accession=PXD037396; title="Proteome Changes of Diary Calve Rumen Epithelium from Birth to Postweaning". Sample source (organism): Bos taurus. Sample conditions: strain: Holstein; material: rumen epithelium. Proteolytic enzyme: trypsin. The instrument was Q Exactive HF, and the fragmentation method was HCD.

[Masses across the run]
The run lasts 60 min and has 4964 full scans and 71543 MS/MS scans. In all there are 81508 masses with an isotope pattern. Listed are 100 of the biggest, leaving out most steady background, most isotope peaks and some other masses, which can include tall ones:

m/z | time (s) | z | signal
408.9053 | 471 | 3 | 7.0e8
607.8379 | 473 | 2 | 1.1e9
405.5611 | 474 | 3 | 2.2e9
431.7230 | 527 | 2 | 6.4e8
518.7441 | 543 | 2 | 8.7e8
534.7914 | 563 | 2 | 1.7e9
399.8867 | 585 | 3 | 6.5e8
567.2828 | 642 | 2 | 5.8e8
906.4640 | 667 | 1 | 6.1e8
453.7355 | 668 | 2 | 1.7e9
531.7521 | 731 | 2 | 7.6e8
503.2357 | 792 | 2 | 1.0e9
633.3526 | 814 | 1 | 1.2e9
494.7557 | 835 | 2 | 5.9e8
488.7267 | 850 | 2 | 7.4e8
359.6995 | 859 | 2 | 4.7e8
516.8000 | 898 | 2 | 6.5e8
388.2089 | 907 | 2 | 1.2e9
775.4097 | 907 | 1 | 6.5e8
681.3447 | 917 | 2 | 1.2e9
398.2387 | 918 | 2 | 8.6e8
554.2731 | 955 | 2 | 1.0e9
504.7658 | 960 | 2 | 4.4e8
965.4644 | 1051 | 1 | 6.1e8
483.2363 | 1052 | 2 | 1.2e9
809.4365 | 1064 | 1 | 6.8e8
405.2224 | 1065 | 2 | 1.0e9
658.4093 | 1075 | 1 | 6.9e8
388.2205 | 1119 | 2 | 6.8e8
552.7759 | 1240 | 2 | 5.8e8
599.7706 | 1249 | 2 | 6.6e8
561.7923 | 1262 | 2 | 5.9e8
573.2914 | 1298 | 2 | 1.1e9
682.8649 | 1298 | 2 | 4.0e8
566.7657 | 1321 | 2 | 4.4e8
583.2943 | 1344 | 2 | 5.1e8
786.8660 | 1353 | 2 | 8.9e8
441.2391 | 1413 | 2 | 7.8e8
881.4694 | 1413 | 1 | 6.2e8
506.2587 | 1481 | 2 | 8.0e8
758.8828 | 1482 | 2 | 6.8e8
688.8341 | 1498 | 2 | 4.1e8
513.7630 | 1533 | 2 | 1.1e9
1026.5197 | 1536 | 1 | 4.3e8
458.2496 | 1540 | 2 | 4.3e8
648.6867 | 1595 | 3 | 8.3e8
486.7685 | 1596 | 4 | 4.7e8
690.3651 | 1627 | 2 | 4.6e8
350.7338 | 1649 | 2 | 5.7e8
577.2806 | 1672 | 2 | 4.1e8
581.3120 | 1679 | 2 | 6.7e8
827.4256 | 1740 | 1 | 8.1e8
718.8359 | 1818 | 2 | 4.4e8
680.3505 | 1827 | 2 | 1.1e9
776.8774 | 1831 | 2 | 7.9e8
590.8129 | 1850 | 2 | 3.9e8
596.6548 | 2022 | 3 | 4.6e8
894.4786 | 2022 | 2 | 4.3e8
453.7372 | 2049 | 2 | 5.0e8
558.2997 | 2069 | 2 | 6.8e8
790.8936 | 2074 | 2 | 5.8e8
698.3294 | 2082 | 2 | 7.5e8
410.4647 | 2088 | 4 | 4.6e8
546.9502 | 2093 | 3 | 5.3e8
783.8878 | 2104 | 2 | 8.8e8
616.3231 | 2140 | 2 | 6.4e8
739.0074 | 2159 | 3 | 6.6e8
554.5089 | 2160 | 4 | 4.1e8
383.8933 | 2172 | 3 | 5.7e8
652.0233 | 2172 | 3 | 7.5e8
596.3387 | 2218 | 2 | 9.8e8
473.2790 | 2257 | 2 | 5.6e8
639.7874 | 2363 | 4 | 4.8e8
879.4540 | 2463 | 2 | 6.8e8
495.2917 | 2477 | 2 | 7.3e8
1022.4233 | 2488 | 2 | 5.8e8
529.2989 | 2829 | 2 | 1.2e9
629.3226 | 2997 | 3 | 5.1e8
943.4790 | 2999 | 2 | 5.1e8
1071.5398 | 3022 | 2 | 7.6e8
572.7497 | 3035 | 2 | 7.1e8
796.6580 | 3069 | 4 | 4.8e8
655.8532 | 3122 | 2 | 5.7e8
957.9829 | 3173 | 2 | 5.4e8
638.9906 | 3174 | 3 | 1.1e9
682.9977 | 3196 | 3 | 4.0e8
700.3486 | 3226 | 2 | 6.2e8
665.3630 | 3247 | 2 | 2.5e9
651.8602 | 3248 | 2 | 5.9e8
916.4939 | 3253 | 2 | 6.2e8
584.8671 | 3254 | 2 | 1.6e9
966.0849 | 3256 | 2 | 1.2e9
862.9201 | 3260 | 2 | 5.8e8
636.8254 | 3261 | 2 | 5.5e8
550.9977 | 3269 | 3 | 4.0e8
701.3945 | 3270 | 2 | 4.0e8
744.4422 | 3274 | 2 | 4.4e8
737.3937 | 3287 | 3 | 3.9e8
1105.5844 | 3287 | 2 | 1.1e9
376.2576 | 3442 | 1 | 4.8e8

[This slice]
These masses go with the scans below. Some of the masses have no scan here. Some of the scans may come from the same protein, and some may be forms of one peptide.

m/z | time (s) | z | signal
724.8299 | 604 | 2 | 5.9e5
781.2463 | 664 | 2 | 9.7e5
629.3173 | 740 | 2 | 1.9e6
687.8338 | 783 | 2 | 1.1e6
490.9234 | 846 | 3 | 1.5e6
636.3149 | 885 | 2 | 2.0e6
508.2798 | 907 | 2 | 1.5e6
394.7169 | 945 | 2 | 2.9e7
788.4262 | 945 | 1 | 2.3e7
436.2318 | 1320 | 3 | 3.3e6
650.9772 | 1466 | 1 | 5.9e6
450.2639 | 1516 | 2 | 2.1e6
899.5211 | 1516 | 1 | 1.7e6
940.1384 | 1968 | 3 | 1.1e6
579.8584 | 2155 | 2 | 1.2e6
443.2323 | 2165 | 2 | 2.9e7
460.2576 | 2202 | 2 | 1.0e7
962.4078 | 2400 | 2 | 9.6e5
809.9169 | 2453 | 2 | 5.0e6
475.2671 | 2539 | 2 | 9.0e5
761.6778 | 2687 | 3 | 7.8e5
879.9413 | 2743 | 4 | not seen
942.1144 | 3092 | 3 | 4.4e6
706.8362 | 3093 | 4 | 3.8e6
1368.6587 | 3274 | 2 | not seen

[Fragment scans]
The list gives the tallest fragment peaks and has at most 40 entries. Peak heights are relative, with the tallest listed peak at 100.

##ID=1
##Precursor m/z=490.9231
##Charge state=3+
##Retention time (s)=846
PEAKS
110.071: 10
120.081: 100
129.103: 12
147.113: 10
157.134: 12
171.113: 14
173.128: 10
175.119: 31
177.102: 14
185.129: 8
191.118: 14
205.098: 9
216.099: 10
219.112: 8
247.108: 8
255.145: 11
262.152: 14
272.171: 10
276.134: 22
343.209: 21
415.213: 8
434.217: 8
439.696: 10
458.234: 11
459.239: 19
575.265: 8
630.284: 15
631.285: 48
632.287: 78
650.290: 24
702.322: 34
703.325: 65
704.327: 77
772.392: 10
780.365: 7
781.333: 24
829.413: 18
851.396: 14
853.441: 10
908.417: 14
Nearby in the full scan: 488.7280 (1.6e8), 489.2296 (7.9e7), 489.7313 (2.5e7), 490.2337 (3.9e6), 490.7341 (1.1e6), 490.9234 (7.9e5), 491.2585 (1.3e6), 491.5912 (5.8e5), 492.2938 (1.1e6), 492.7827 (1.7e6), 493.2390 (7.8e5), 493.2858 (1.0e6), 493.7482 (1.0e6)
Assignments: a2 (157.134), y1 (175.119), b2 (185.129), y8^2 (415.213), y7 (772.392), y8 (829.413)
Proposed sequence: LASQELGPAADKDR (strong)
Source protein: BICD cargo adaptor 2 (BICD2, G3N3P0)

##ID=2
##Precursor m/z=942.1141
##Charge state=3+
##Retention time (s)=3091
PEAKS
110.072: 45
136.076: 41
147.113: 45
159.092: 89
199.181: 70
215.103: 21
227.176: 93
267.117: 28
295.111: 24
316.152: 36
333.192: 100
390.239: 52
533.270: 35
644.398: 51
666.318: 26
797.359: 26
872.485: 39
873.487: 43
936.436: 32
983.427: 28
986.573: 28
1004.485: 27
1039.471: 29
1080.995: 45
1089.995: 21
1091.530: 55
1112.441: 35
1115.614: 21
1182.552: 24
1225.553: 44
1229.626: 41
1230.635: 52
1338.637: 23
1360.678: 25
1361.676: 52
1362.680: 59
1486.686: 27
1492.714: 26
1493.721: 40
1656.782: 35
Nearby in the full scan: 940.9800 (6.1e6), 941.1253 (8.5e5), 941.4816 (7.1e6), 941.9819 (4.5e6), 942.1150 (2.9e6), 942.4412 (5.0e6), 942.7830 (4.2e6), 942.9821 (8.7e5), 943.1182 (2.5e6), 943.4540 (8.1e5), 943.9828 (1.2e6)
Assignments: imm(H) (110.072), y1 (147.113), imm(W) (159.092), b2 (215.103), b3 (316.152), y2 (333.192), y4 (533.270), b6 (666.318), b7 (797.359), precursor-NH3^3 (936.436), b9 (983.427), b20^2 (1039.471), b21-H2O^2 (1080.995), b21^2 (1089.995), y10 (1091.530), b11 (1225.553), b12 (1338.637), y14 (1486.686)
Proposed sequence: VDTVNHMADELINSGHSDAATIAEWK (very strong)
Source protein: Spectrin beta chain (SPTBN1, A0A3Q1MXU7)
Probably mixed in: ILYMMDEINNPSLTVK (2+), giving b2 (227.176), b3 (390.239), y6 (644.398), y8 (872.485), y12 (1360.678)

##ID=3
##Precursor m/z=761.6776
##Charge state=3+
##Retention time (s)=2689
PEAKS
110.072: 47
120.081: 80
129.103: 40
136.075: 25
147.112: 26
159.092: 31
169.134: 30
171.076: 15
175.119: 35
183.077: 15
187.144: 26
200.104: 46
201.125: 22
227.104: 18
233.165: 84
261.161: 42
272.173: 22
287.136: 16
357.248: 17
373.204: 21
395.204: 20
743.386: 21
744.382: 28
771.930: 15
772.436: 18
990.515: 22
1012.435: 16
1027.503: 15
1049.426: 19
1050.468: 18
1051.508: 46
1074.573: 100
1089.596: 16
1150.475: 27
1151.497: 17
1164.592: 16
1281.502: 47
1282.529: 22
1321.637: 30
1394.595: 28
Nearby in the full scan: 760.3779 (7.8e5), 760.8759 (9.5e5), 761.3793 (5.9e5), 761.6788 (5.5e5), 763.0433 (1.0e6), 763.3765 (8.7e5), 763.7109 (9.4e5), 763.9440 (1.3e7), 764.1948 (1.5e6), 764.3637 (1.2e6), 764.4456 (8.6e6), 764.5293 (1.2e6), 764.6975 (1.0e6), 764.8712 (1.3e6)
Assignments: imm(H) (110.072), imm(F) (120.081), imm(Y) (136.075), y1 (175.119), a2 (233.165), b2 (261.161), y3 (395.204), y9 (1049.426), y10 (1150.475), y11 (1281.502), y12 (1394.595)
Proposed sequence: FLLDGDEVIMTGHC(cam)QGDGYR (strong)
Source protein: Fumarylacetoacetase (FAH, A5PKH3)

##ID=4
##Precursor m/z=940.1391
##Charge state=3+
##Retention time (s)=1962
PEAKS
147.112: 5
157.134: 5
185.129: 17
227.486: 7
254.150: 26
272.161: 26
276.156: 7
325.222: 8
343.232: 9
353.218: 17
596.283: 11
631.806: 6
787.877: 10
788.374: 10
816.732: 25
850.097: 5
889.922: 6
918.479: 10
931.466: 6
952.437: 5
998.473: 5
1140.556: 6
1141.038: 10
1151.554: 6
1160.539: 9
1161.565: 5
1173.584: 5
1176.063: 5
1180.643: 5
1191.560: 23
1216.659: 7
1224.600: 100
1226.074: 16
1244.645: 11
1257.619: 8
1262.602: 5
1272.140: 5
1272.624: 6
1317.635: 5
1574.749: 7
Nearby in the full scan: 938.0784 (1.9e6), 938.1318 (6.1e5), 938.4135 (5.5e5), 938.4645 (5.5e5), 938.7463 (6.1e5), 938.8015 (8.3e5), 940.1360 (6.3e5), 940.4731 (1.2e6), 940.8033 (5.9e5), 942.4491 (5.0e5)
Assignments: none made
Proposed sequence: no peptide assigned

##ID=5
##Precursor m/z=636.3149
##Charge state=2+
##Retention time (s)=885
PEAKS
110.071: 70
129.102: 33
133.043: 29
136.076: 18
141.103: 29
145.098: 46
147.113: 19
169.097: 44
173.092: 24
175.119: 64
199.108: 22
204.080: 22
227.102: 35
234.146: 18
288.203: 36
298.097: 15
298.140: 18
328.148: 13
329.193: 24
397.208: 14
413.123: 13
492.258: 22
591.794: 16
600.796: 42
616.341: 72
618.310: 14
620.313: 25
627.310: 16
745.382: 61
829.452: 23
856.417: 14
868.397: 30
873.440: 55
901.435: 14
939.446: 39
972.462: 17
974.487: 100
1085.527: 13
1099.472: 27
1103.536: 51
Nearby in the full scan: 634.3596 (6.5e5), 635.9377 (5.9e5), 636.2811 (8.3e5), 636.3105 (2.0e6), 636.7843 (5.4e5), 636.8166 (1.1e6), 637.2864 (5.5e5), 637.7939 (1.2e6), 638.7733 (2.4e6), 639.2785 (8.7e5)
Assignments: a2 (141.103), b2 (169.097), y1 (175.119), PE-CO internal (199.108), PE internal (227.102), y2 (288.203), b3 (298.140), PET internal (328.148), y11-H2O^2 (591.794), y11^2 (600.796), y6 (616.341), precursor-H2O^2 (627.310), y7 (745.382), y8-NH3 (856.417), y8 (873.440), y9 (974.487), y10-H2O (1085.527), y10 (1103.536)
Proposed sequence: APETQEGAAELR (very strong)
Source protein: V-set and immunoglobulin domain containing 10 like (VSIG10L, F1MKV3)

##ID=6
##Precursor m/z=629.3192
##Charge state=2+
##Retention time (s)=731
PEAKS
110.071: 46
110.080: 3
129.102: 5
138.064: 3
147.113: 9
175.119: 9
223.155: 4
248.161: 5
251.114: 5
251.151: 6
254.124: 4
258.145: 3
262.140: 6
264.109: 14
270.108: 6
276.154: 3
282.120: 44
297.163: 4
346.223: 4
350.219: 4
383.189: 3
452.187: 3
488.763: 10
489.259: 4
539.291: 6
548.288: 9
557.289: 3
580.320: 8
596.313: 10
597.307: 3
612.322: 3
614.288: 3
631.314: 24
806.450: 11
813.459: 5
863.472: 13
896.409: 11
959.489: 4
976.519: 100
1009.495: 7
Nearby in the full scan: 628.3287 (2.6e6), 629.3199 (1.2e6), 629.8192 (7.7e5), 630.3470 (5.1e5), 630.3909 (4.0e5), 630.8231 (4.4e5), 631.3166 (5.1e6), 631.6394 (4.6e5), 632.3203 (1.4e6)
Assignments: none made
Proposed sequence: none found

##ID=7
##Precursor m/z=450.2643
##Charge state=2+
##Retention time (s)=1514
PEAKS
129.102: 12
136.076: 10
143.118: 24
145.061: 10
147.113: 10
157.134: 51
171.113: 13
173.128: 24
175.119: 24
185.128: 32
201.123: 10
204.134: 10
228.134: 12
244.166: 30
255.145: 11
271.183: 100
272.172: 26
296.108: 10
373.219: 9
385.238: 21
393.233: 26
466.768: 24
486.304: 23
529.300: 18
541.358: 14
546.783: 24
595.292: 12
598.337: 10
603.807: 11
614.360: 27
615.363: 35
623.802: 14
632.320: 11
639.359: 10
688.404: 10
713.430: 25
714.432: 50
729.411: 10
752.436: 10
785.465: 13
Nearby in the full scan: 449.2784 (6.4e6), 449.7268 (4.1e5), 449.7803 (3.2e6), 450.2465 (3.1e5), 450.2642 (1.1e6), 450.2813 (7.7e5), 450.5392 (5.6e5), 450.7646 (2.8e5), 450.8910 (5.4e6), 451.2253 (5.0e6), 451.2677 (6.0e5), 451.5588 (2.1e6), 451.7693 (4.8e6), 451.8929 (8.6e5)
Assignments: y1-H2O (129.102), a2 (143.118), y1 (147.113), b2 (171.113), y2 (244.166), y5 (529.300), y7 (729.411)
Proposed sequence: GLTVADVPK (strong)
Source protein: 1-acyl-sn-glycerol-3-phosphate acyltransferase (AGPAT2, A0AAA9SAV7)

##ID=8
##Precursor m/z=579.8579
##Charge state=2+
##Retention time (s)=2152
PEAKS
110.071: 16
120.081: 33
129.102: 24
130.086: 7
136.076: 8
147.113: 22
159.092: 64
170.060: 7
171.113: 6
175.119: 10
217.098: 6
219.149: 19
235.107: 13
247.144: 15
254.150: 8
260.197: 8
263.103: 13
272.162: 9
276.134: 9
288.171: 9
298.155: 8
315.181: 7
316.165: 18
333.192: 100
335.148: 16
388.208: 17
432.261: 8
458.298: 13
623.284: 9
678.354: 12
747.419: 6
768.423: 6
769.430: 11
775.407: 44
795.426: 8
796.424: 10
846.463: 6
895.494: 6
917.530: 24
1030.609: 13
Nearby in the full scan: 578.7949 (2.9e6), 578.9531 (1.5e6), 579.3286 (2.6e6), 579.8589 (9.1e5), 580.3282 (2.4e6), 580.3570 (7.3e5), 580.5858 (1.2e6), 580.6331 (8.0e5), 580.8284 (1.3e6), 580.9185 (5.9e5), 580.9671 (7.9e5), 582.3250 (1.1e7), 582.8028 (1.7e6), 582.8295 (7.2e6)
Assignments: y1-H2O (129.102), y1-NH3 (130.086), y1 (147.113), y2 (260.197), y7 (747.419), y9 (917.530), y10 (1030.609)
Proposed sequence: KLGLSTLEGLK (strong)
Source protein: TPD52 like 2 (TPD52L2, A0A3Q1MQD7)

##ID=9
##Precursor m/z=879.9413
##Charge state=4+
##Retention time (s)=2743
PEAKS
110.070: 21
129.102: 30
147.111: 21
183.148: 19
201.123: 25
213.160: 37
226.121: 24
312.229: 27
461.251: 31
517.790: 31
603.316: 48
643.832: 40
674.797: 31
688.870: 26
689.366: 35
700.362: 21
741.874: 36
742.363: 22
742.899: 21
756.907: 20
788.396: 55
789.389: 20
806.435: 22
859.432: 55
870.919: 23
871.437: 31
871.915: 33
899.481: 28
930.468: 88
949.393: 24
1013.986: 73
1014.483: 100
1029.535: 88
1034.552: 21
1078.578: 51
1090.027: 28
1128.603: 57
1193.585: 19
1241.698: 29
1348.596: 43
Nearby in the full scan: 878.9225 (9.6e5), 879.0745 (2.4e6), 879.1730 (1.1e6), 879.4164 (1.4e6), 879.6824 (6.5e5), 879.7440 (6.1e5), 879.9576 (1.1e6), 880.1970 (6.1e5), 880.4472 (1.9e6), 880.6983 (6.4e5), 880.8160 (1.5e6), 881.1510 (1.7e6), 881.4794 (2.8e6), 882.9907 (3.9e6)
Assignments: imm(H) (110.070), y1-H2O (129.102), y1 (147.111), b9^2 (461.251), b10^2 (517.790), b13^2 (689.366), y17^2 (1013.986), y17^2+i (1014.483), y9 (1078.578), y10 (1193.585)
Proposed sequence: KPGYHAPVALLN(deam)DIPQSTEQYDPFAEHRPPK (very weak) or KPGYHAPVALLNDIPQSTEQYDPFAEHRPPK selected as M+1 (very weak) or KPGYHAPVALLNDIPQ(deam)STEQYDPFAEHRPPK (very weak) or KPGYHAPVALLNDIPQSTEQ(deam)YDPFAEHRPPK (very weak)
Source protein: Splicing factor 3B subunit 1 (SF3B1, A0AAA9TIM0), if the peptide is right

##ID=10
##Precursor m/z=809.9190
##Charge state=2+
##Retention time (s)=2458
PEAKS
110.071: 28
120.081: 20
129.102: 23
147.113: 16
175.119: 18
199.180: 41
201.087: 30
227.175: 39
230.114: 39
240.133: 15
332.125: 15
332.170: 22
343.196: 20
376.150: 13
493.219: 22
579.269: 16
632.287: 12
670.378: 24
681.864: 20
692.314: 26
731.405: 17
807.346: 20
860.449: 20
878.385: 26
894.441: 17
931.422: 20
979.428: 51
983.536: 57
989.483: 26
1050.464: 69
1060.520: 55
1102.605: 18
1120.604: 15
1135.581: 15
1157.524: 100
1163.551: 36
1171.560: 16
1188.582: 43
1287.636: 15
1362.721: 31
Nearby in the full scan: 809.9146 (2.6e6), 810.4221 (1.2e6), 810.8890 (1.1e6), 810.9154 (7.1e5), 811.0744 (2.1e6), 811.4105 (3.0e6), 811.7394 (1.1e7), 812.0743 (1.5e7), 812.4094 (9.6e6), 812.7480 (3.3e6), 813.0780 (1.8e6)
Assignments: y1-H2O (129.102), y1 (147.113), a2 (199.180), b2 (227.175), LTQ internal (343.196), y3 (493.219), y5 (692.314), y6 (807.346), y7 (878.385), y8 (979.428), y9 (1050.464), y10 (1163.551)
Proposed sequence: ILTQLATADAQC(cam)WK (very strong)
Source protein: Dipeptidyl peptidase 3 (DPP3, A0AAA9T7D8)

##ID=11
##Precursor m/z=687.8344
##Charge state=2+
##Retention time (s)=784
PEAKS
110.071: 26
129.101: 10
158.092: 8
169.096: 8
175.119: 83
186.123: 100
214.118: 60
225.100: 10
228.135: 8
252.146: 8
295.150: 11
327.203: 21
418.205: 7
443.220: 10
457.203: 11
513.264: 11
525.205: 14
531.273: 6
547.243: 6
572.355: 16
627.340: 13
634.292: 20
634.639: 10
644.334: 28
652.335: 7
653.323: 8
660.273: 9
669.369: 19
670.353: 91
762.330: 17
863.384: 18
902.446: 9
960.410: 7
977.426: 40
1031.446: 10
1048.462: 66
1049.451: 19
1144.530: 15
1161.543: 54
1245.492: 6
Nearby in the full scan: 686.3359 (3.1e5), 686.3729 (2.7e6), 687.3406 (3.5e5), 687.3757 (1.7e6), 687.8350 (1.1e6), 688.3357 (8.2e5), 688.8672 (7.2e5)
Assignments: y1-NH3 (158.092), y1 (175.119), a2 (186.123), b2 (214.118), b3 (327.203), y3 (418.205), y4 (547.243), y6 (762.330), y7 (863.384), y8-NH3 (960.410), y8 (977.426), y9-NH3 (1031.446), y9 (1048.462), y10-NH3 (1144.530), y10 (1161.543)
Proposed sequence: NVLANTQSENER (very strong)
Source protein: BICD cargo adaptor 2 (BICD2, G3N3P0)

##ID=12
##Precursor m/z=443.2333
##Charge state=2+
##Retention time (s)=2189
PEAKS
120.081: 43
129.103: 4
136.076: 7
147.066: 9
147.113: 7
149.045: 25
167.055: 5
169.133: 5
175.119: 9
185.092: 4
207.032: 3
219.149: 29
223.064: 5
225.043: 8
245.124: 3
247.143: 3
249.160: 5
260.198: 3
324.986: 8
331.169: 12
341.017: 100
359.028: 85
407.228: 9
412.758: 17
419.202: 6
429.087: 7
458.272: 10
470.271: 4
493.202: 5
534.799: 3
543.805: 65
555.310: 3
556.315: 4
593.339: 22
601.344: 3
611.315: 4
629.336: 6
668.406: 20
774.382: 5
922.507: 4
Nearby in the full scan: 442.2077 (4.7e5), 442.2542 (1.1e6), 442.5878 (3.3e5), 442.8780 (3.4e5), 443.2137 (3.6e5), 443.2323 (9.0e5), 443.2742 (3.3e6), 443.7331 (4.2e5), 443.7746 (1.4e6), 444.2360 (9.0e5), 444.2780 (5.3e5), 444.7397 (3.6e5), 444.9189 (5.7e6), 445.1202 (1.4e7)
Assignments: none made
Proposed sequence: none found

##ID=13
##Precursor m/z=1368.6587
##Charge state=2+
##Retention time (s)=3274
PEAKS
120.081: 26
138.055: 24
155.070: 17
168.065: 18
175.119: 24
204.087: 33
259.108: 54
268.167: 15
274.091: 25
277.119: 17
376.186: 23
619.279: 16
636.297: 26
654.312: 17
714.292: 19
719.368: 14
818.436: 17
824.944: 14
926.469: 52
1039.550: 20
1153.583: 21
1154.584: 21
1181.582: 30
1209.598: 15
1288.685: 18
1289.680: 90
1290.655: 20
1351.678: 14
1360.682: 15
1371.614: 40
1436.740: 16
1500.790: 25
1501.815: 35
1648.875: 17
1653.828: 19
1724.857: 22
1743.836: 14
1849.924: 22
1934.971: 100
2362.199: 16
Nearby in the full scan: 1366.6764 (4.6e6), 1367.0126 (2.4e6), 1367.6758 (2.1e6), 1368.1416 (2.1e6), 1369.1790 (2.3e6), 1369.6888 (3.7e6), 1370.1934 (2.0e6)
Assignments: imm(F) (120.081), y1 (175.119), b2-H2O (259.108), PVA internal (268.167), b2 (277.119), b3 (376.186), y8 (926.469), y9 (1039.550), y11 (1290.655), y13 (1500.790), y16 (1849.924)
Proposed sequence: (ac)-SFVPVAEDSDFPIHNLPYGVFSTR (strong)
Source protein: Fumarylacetoacetase (FAH, A5PKH3)

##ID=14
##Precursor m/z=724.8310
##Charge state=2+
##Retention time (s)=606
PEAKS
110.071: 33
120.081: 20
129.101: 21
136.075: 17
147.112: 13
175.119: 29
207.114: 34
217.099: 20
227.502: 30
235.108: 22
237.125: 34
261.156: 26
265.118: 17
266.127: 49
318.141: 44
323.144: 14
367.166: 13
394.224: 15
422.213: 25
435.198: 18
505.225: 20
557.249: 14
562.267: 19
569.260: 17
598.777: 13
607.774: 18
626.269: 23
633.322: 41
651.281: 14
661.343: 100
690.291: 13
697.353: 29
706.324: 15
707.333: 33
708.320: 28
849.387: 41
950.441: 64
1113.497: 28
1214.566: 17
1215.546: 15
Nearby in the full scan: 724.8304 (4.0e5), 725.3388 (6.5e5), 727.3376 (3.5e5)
Assignments: imm(F) (120.081), y1-H2O (129.101), imm(Y) (136.075), y1 (147.112), a2 (207.114), b2-H2O (217.099), b2 (235.108), y2 (261.156), TY internal (265.118), b3-H2O (318.141), y4 (505.225), y9^2 (557.249), y10-H2O^2 (598.777), y10^2 (607.774), y5 (633.322), y7 (849.387), y8 (950.441), y9 (1113.497), y10 (1214.566)
Proposed sequence: FSTYTSEKDENK (very strong)
Source protein: Zinc finger CCCH domain-containing protein 15 (ZC3H15, Q1RMM1)

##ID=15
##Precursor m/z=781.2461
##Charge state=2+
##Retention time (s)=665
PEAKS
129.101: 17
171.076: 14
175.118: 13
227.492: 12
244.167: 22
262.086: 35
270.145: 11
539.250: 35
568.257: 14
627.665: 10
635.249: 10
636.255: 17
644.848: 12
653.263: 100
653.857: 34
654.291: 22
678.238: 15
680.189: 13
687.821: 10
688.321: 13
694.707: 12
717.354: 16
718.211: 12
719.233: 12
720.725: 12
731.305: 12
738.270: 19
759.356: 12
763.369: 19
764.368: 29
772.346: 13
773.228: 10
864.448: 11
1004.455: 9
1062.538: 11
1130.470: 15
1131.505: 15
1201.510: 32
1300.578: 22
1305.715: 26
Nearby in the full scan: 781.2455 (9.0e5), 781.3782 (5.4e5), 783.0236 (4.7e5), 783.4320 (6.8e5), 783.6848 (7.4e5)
Assignments: none made
Proposed sequence: no peptide assigned

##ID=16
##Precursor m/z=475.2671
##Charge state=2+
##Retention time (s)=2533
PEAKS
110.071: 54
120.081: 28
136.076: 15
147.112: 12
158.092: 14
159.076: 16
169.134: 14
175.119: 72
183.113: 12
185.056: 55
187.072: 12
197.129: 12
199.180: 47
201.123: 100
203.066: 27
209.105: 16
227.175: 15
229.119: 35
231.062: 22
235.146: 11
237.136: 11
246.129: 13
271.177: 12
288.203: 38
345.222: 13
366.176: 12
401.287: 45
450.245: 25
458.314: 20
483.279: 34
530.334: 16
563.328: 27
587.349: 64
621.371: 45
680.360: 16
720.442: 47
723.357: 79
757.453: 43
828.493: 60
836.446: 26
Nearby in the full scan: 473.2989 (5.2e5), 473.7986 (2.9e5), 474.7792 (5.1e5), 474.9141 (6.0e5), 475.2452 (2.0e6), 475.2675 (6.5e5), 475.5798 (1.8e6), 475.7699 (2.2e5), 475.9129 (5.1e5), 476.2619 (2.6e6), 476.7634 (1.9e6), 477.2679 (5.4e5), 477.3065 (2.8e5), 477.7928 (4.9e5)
Assignments: imm(F) (120.081), y1-NH3 (158.092), y1 (175.119), a2 (199.180), b2 (227.175), y4 (450.245), y5 (563.328), y6 (723.357), y7 (836.446)
Proposed sequence: ILC(cam)LAGFR (very strong)
Source protein: Esterase OVCA2 (OVCA2, Q3SZ07)
Probably mixed in: DDEVHAGLGELLR (3+), giving b2 (231.062), y2 (288.203), y3 (401.287), y5 (587.349), y7 (757.453), y8 (828.493)

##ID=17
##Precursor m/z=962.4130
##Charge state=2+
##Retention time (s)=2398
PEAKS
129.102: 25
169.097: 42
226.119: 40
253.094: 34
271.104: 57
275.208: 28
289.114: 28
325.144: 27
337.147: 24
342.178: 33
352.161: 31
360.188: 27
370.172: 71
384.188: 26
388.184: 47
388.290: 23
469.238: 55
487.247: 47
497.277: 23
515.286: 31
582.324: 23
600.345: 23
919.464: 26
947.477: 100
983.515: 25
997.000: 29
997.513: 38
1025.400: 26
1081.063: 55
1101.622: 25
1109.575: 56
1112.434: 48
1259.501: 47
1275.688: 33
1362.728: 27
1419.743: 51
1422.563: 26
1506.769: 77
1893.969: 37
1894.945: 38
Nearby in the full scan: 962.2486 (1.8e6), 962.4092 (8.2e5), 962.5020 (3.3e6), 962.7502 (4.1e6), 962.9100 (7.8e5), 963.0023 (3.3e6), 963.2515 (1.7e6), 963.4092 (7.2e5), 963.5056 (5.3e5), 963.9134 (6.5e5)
Assignments: y1-H2O (129.102), y9 (1025.400), y10 (1112.434), y11 (1259.501), y12 (1422.563)
Proposed sequence: EGITTYFSGNC(cam)TMEDAK (strong)
Source protein: Dipeptidyl peptidase 3 (DPP3, A0AAA9T7D8)

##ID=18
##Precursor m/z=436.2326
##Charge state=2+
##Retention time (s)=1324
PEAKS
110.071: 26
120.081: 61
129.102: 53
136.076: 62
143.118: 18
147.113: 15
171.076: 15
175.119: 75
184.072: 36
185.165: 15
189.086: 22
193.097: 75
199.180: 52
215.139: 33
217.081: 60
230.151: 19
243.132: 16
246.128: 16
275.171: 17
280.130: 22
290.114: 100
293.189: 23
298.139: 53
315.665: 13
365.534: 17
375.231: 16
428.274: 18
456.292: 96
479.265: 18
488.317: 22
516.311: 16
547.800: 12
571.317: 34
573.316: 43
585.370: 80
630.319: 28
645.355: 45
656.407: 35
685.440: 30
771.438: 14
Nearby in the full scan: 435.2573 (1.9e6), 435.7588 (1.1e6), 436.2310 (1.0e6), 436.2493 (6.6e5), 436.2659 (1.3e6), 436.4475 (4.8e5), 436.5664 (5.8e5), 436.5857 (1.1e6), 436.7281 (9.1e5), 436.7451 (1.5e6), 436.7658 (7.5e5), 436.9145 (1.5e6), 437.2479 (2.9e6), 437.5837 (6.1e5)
Assignments: y1 (175.119), y6^2 (315.665), y6 (630.319)
Proposed sequence: QIPEASAR (strong)
Source protein: Septin-1 (SEPTIN1, A5PJU9)

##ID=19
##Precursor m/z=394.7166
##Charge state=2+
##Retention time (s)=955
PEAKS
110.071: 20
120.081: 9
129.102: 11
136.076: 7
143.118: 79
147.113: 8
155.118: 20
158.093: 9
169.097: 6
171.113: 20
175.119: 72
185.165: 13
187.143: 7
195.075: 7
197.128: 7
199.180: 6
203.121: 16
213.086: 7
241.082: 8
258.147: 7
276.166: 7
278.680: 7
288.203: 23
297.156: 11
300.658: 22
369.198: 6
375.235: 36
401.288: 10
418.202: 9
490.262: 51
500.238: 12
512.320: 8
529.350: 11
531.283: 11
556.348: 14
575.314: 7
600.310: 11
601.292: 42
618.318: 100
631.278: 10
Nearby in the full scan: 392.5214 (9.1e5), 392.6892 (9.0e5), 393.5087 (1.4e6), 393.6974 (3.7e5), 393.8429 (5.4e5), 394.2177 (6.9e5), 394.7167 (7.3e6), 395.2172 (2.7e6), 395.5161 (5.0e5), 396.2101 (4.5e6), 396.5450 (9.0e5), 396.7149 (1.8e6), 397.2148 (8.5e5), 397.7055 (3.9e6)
Assignments: a2 (143.118), y1-NH3 (158.093), b2 (171.113), y1 (175.119), y2 (288.203), y5-H2O^2 (300.658), y3 (375.235), y4 (490.262), y5-H2O (600.310), y5-NH3 (601.292), y5 (618.318)
Proposed sequence: GLQDSIR (strong) or VASLEGGR (very weak)
More than one peptide fits the precursor and some of the fragments.
Source protein: Desmoplakin (DSP, E1BKT9)

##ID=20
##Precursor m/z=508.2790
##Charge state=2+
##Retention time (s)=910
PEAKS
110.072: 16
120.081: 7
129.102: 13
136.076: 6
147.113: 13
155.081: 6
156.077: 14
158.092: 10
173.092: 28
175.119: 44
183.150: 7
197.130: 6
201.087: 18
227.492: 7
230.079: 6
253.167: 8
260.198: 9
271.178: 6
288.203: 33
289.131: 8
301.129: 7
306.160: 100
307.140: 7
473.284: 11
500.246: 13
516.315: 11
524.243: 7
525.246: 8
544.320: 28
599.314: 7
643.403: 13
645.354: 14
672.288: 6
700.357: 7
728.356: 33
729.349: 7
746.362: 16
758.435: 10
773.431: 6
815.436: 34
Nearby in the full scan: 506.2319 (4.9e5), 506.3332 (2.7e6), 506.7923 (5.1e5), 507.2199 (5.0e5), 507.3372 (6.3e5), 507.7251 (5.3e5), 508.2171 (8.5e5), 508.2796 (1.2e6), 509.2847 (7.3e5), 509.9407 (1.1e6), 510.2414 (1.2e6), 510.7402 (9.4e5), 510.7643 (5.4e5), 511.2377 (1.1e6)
Assignments: y1-NH3 (158.092), y1 (175.119), b2-NH3 (253.167), y2-NH3 (271.178), y2 (288.203), b4 (500.246), y4 (516.315), b5 (599.314), a6 (700.357), b6 (728.356), y6 (746.362)
Proposed sequence: LRDDVELR (very strong)
Source protein: Fumarylacetoacetase (FAH, A5PKH3)

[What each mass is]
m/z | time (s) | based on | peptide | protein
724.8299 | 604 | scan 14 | FSTYTSEKDENK | ZC3H15
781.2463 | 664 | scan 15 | unknown | -
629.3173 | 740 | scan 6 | unknown | -
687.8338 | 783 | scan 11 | NVLANTQSENER | BICD2
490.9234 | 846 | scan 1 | LASQELGPAADKDR | BICD2
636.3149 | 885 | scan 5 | APETQEGAAELR | VSIG10L
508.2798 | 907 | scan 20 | LRDDVELR | FAH
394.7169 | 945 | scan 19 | GLQDSIR | DSP
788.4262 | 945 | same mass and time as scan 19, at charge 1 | GLQDSIR | DSP
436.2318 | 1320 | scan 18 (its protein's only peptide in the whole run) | QIPEASAR | SEPTIN1 (rests on one peptide)
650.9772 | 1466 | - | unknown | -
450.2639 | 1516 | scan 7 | GLTVADVPK | AGPAT2
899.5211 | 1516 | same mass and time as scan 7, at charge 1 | GLTVADVPK | AGPAT2
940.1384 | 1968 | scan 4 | unknown | -
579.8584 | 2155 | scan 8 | KLGLSTLEGLK | TPD52L2
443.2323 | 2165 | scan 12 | unknown | -
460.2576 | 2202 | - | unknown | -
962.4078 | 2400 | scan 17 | EGITTYFSGNC(cam)TMEDAK | DPP3
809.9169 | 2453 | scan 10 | ILTQLATADAQC(cam)WK | DPP3
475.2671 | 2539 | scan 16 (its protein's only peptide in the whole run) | ILC(cam)LAGFR | OVCA2 (rests on one peptide)
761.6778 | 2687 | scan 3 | FLLDGDEVIMTGHC(cam)QGDGYR | FAH
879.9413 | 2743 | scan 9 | KPGYHAPVALLN(deam)DIPQSTEQYDPFAEHRPPK (only a guess) | SF3B1, if the peptide is right
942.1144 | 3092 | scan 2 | VDTVNHMADELINSGHSDAATIAEWK | SPTBN1
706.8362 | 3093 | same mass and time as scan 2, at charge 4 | VDTVNHMADELINSGHSDAATIAEWK | SPTBN1
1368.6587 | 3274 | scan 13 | (ac)-SFVPVAEDSDFPIHNLPYGVFSTR | FAH

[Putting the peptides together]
- Scans 1 and 11: 2 peptides of BICD cargo adaptor 2 (BICD2, G3N3P0). These scans cover residues 130-141 and 637-650 of its 805 residues.
- Scans 3, 13 and 20: 3 peptides of Fumarylacetoacetase (FAH, A5PKH3). These scans cover residues 2-25, 96-103 and 383-402 of its 419 residues.
- Scans 10 and 17: 2 peptides of Dipeptidyl peptidase 3 (DPP3, A0AAA9T7D8). These scans cover residues 186-202 and 734-747 of its 750 residues.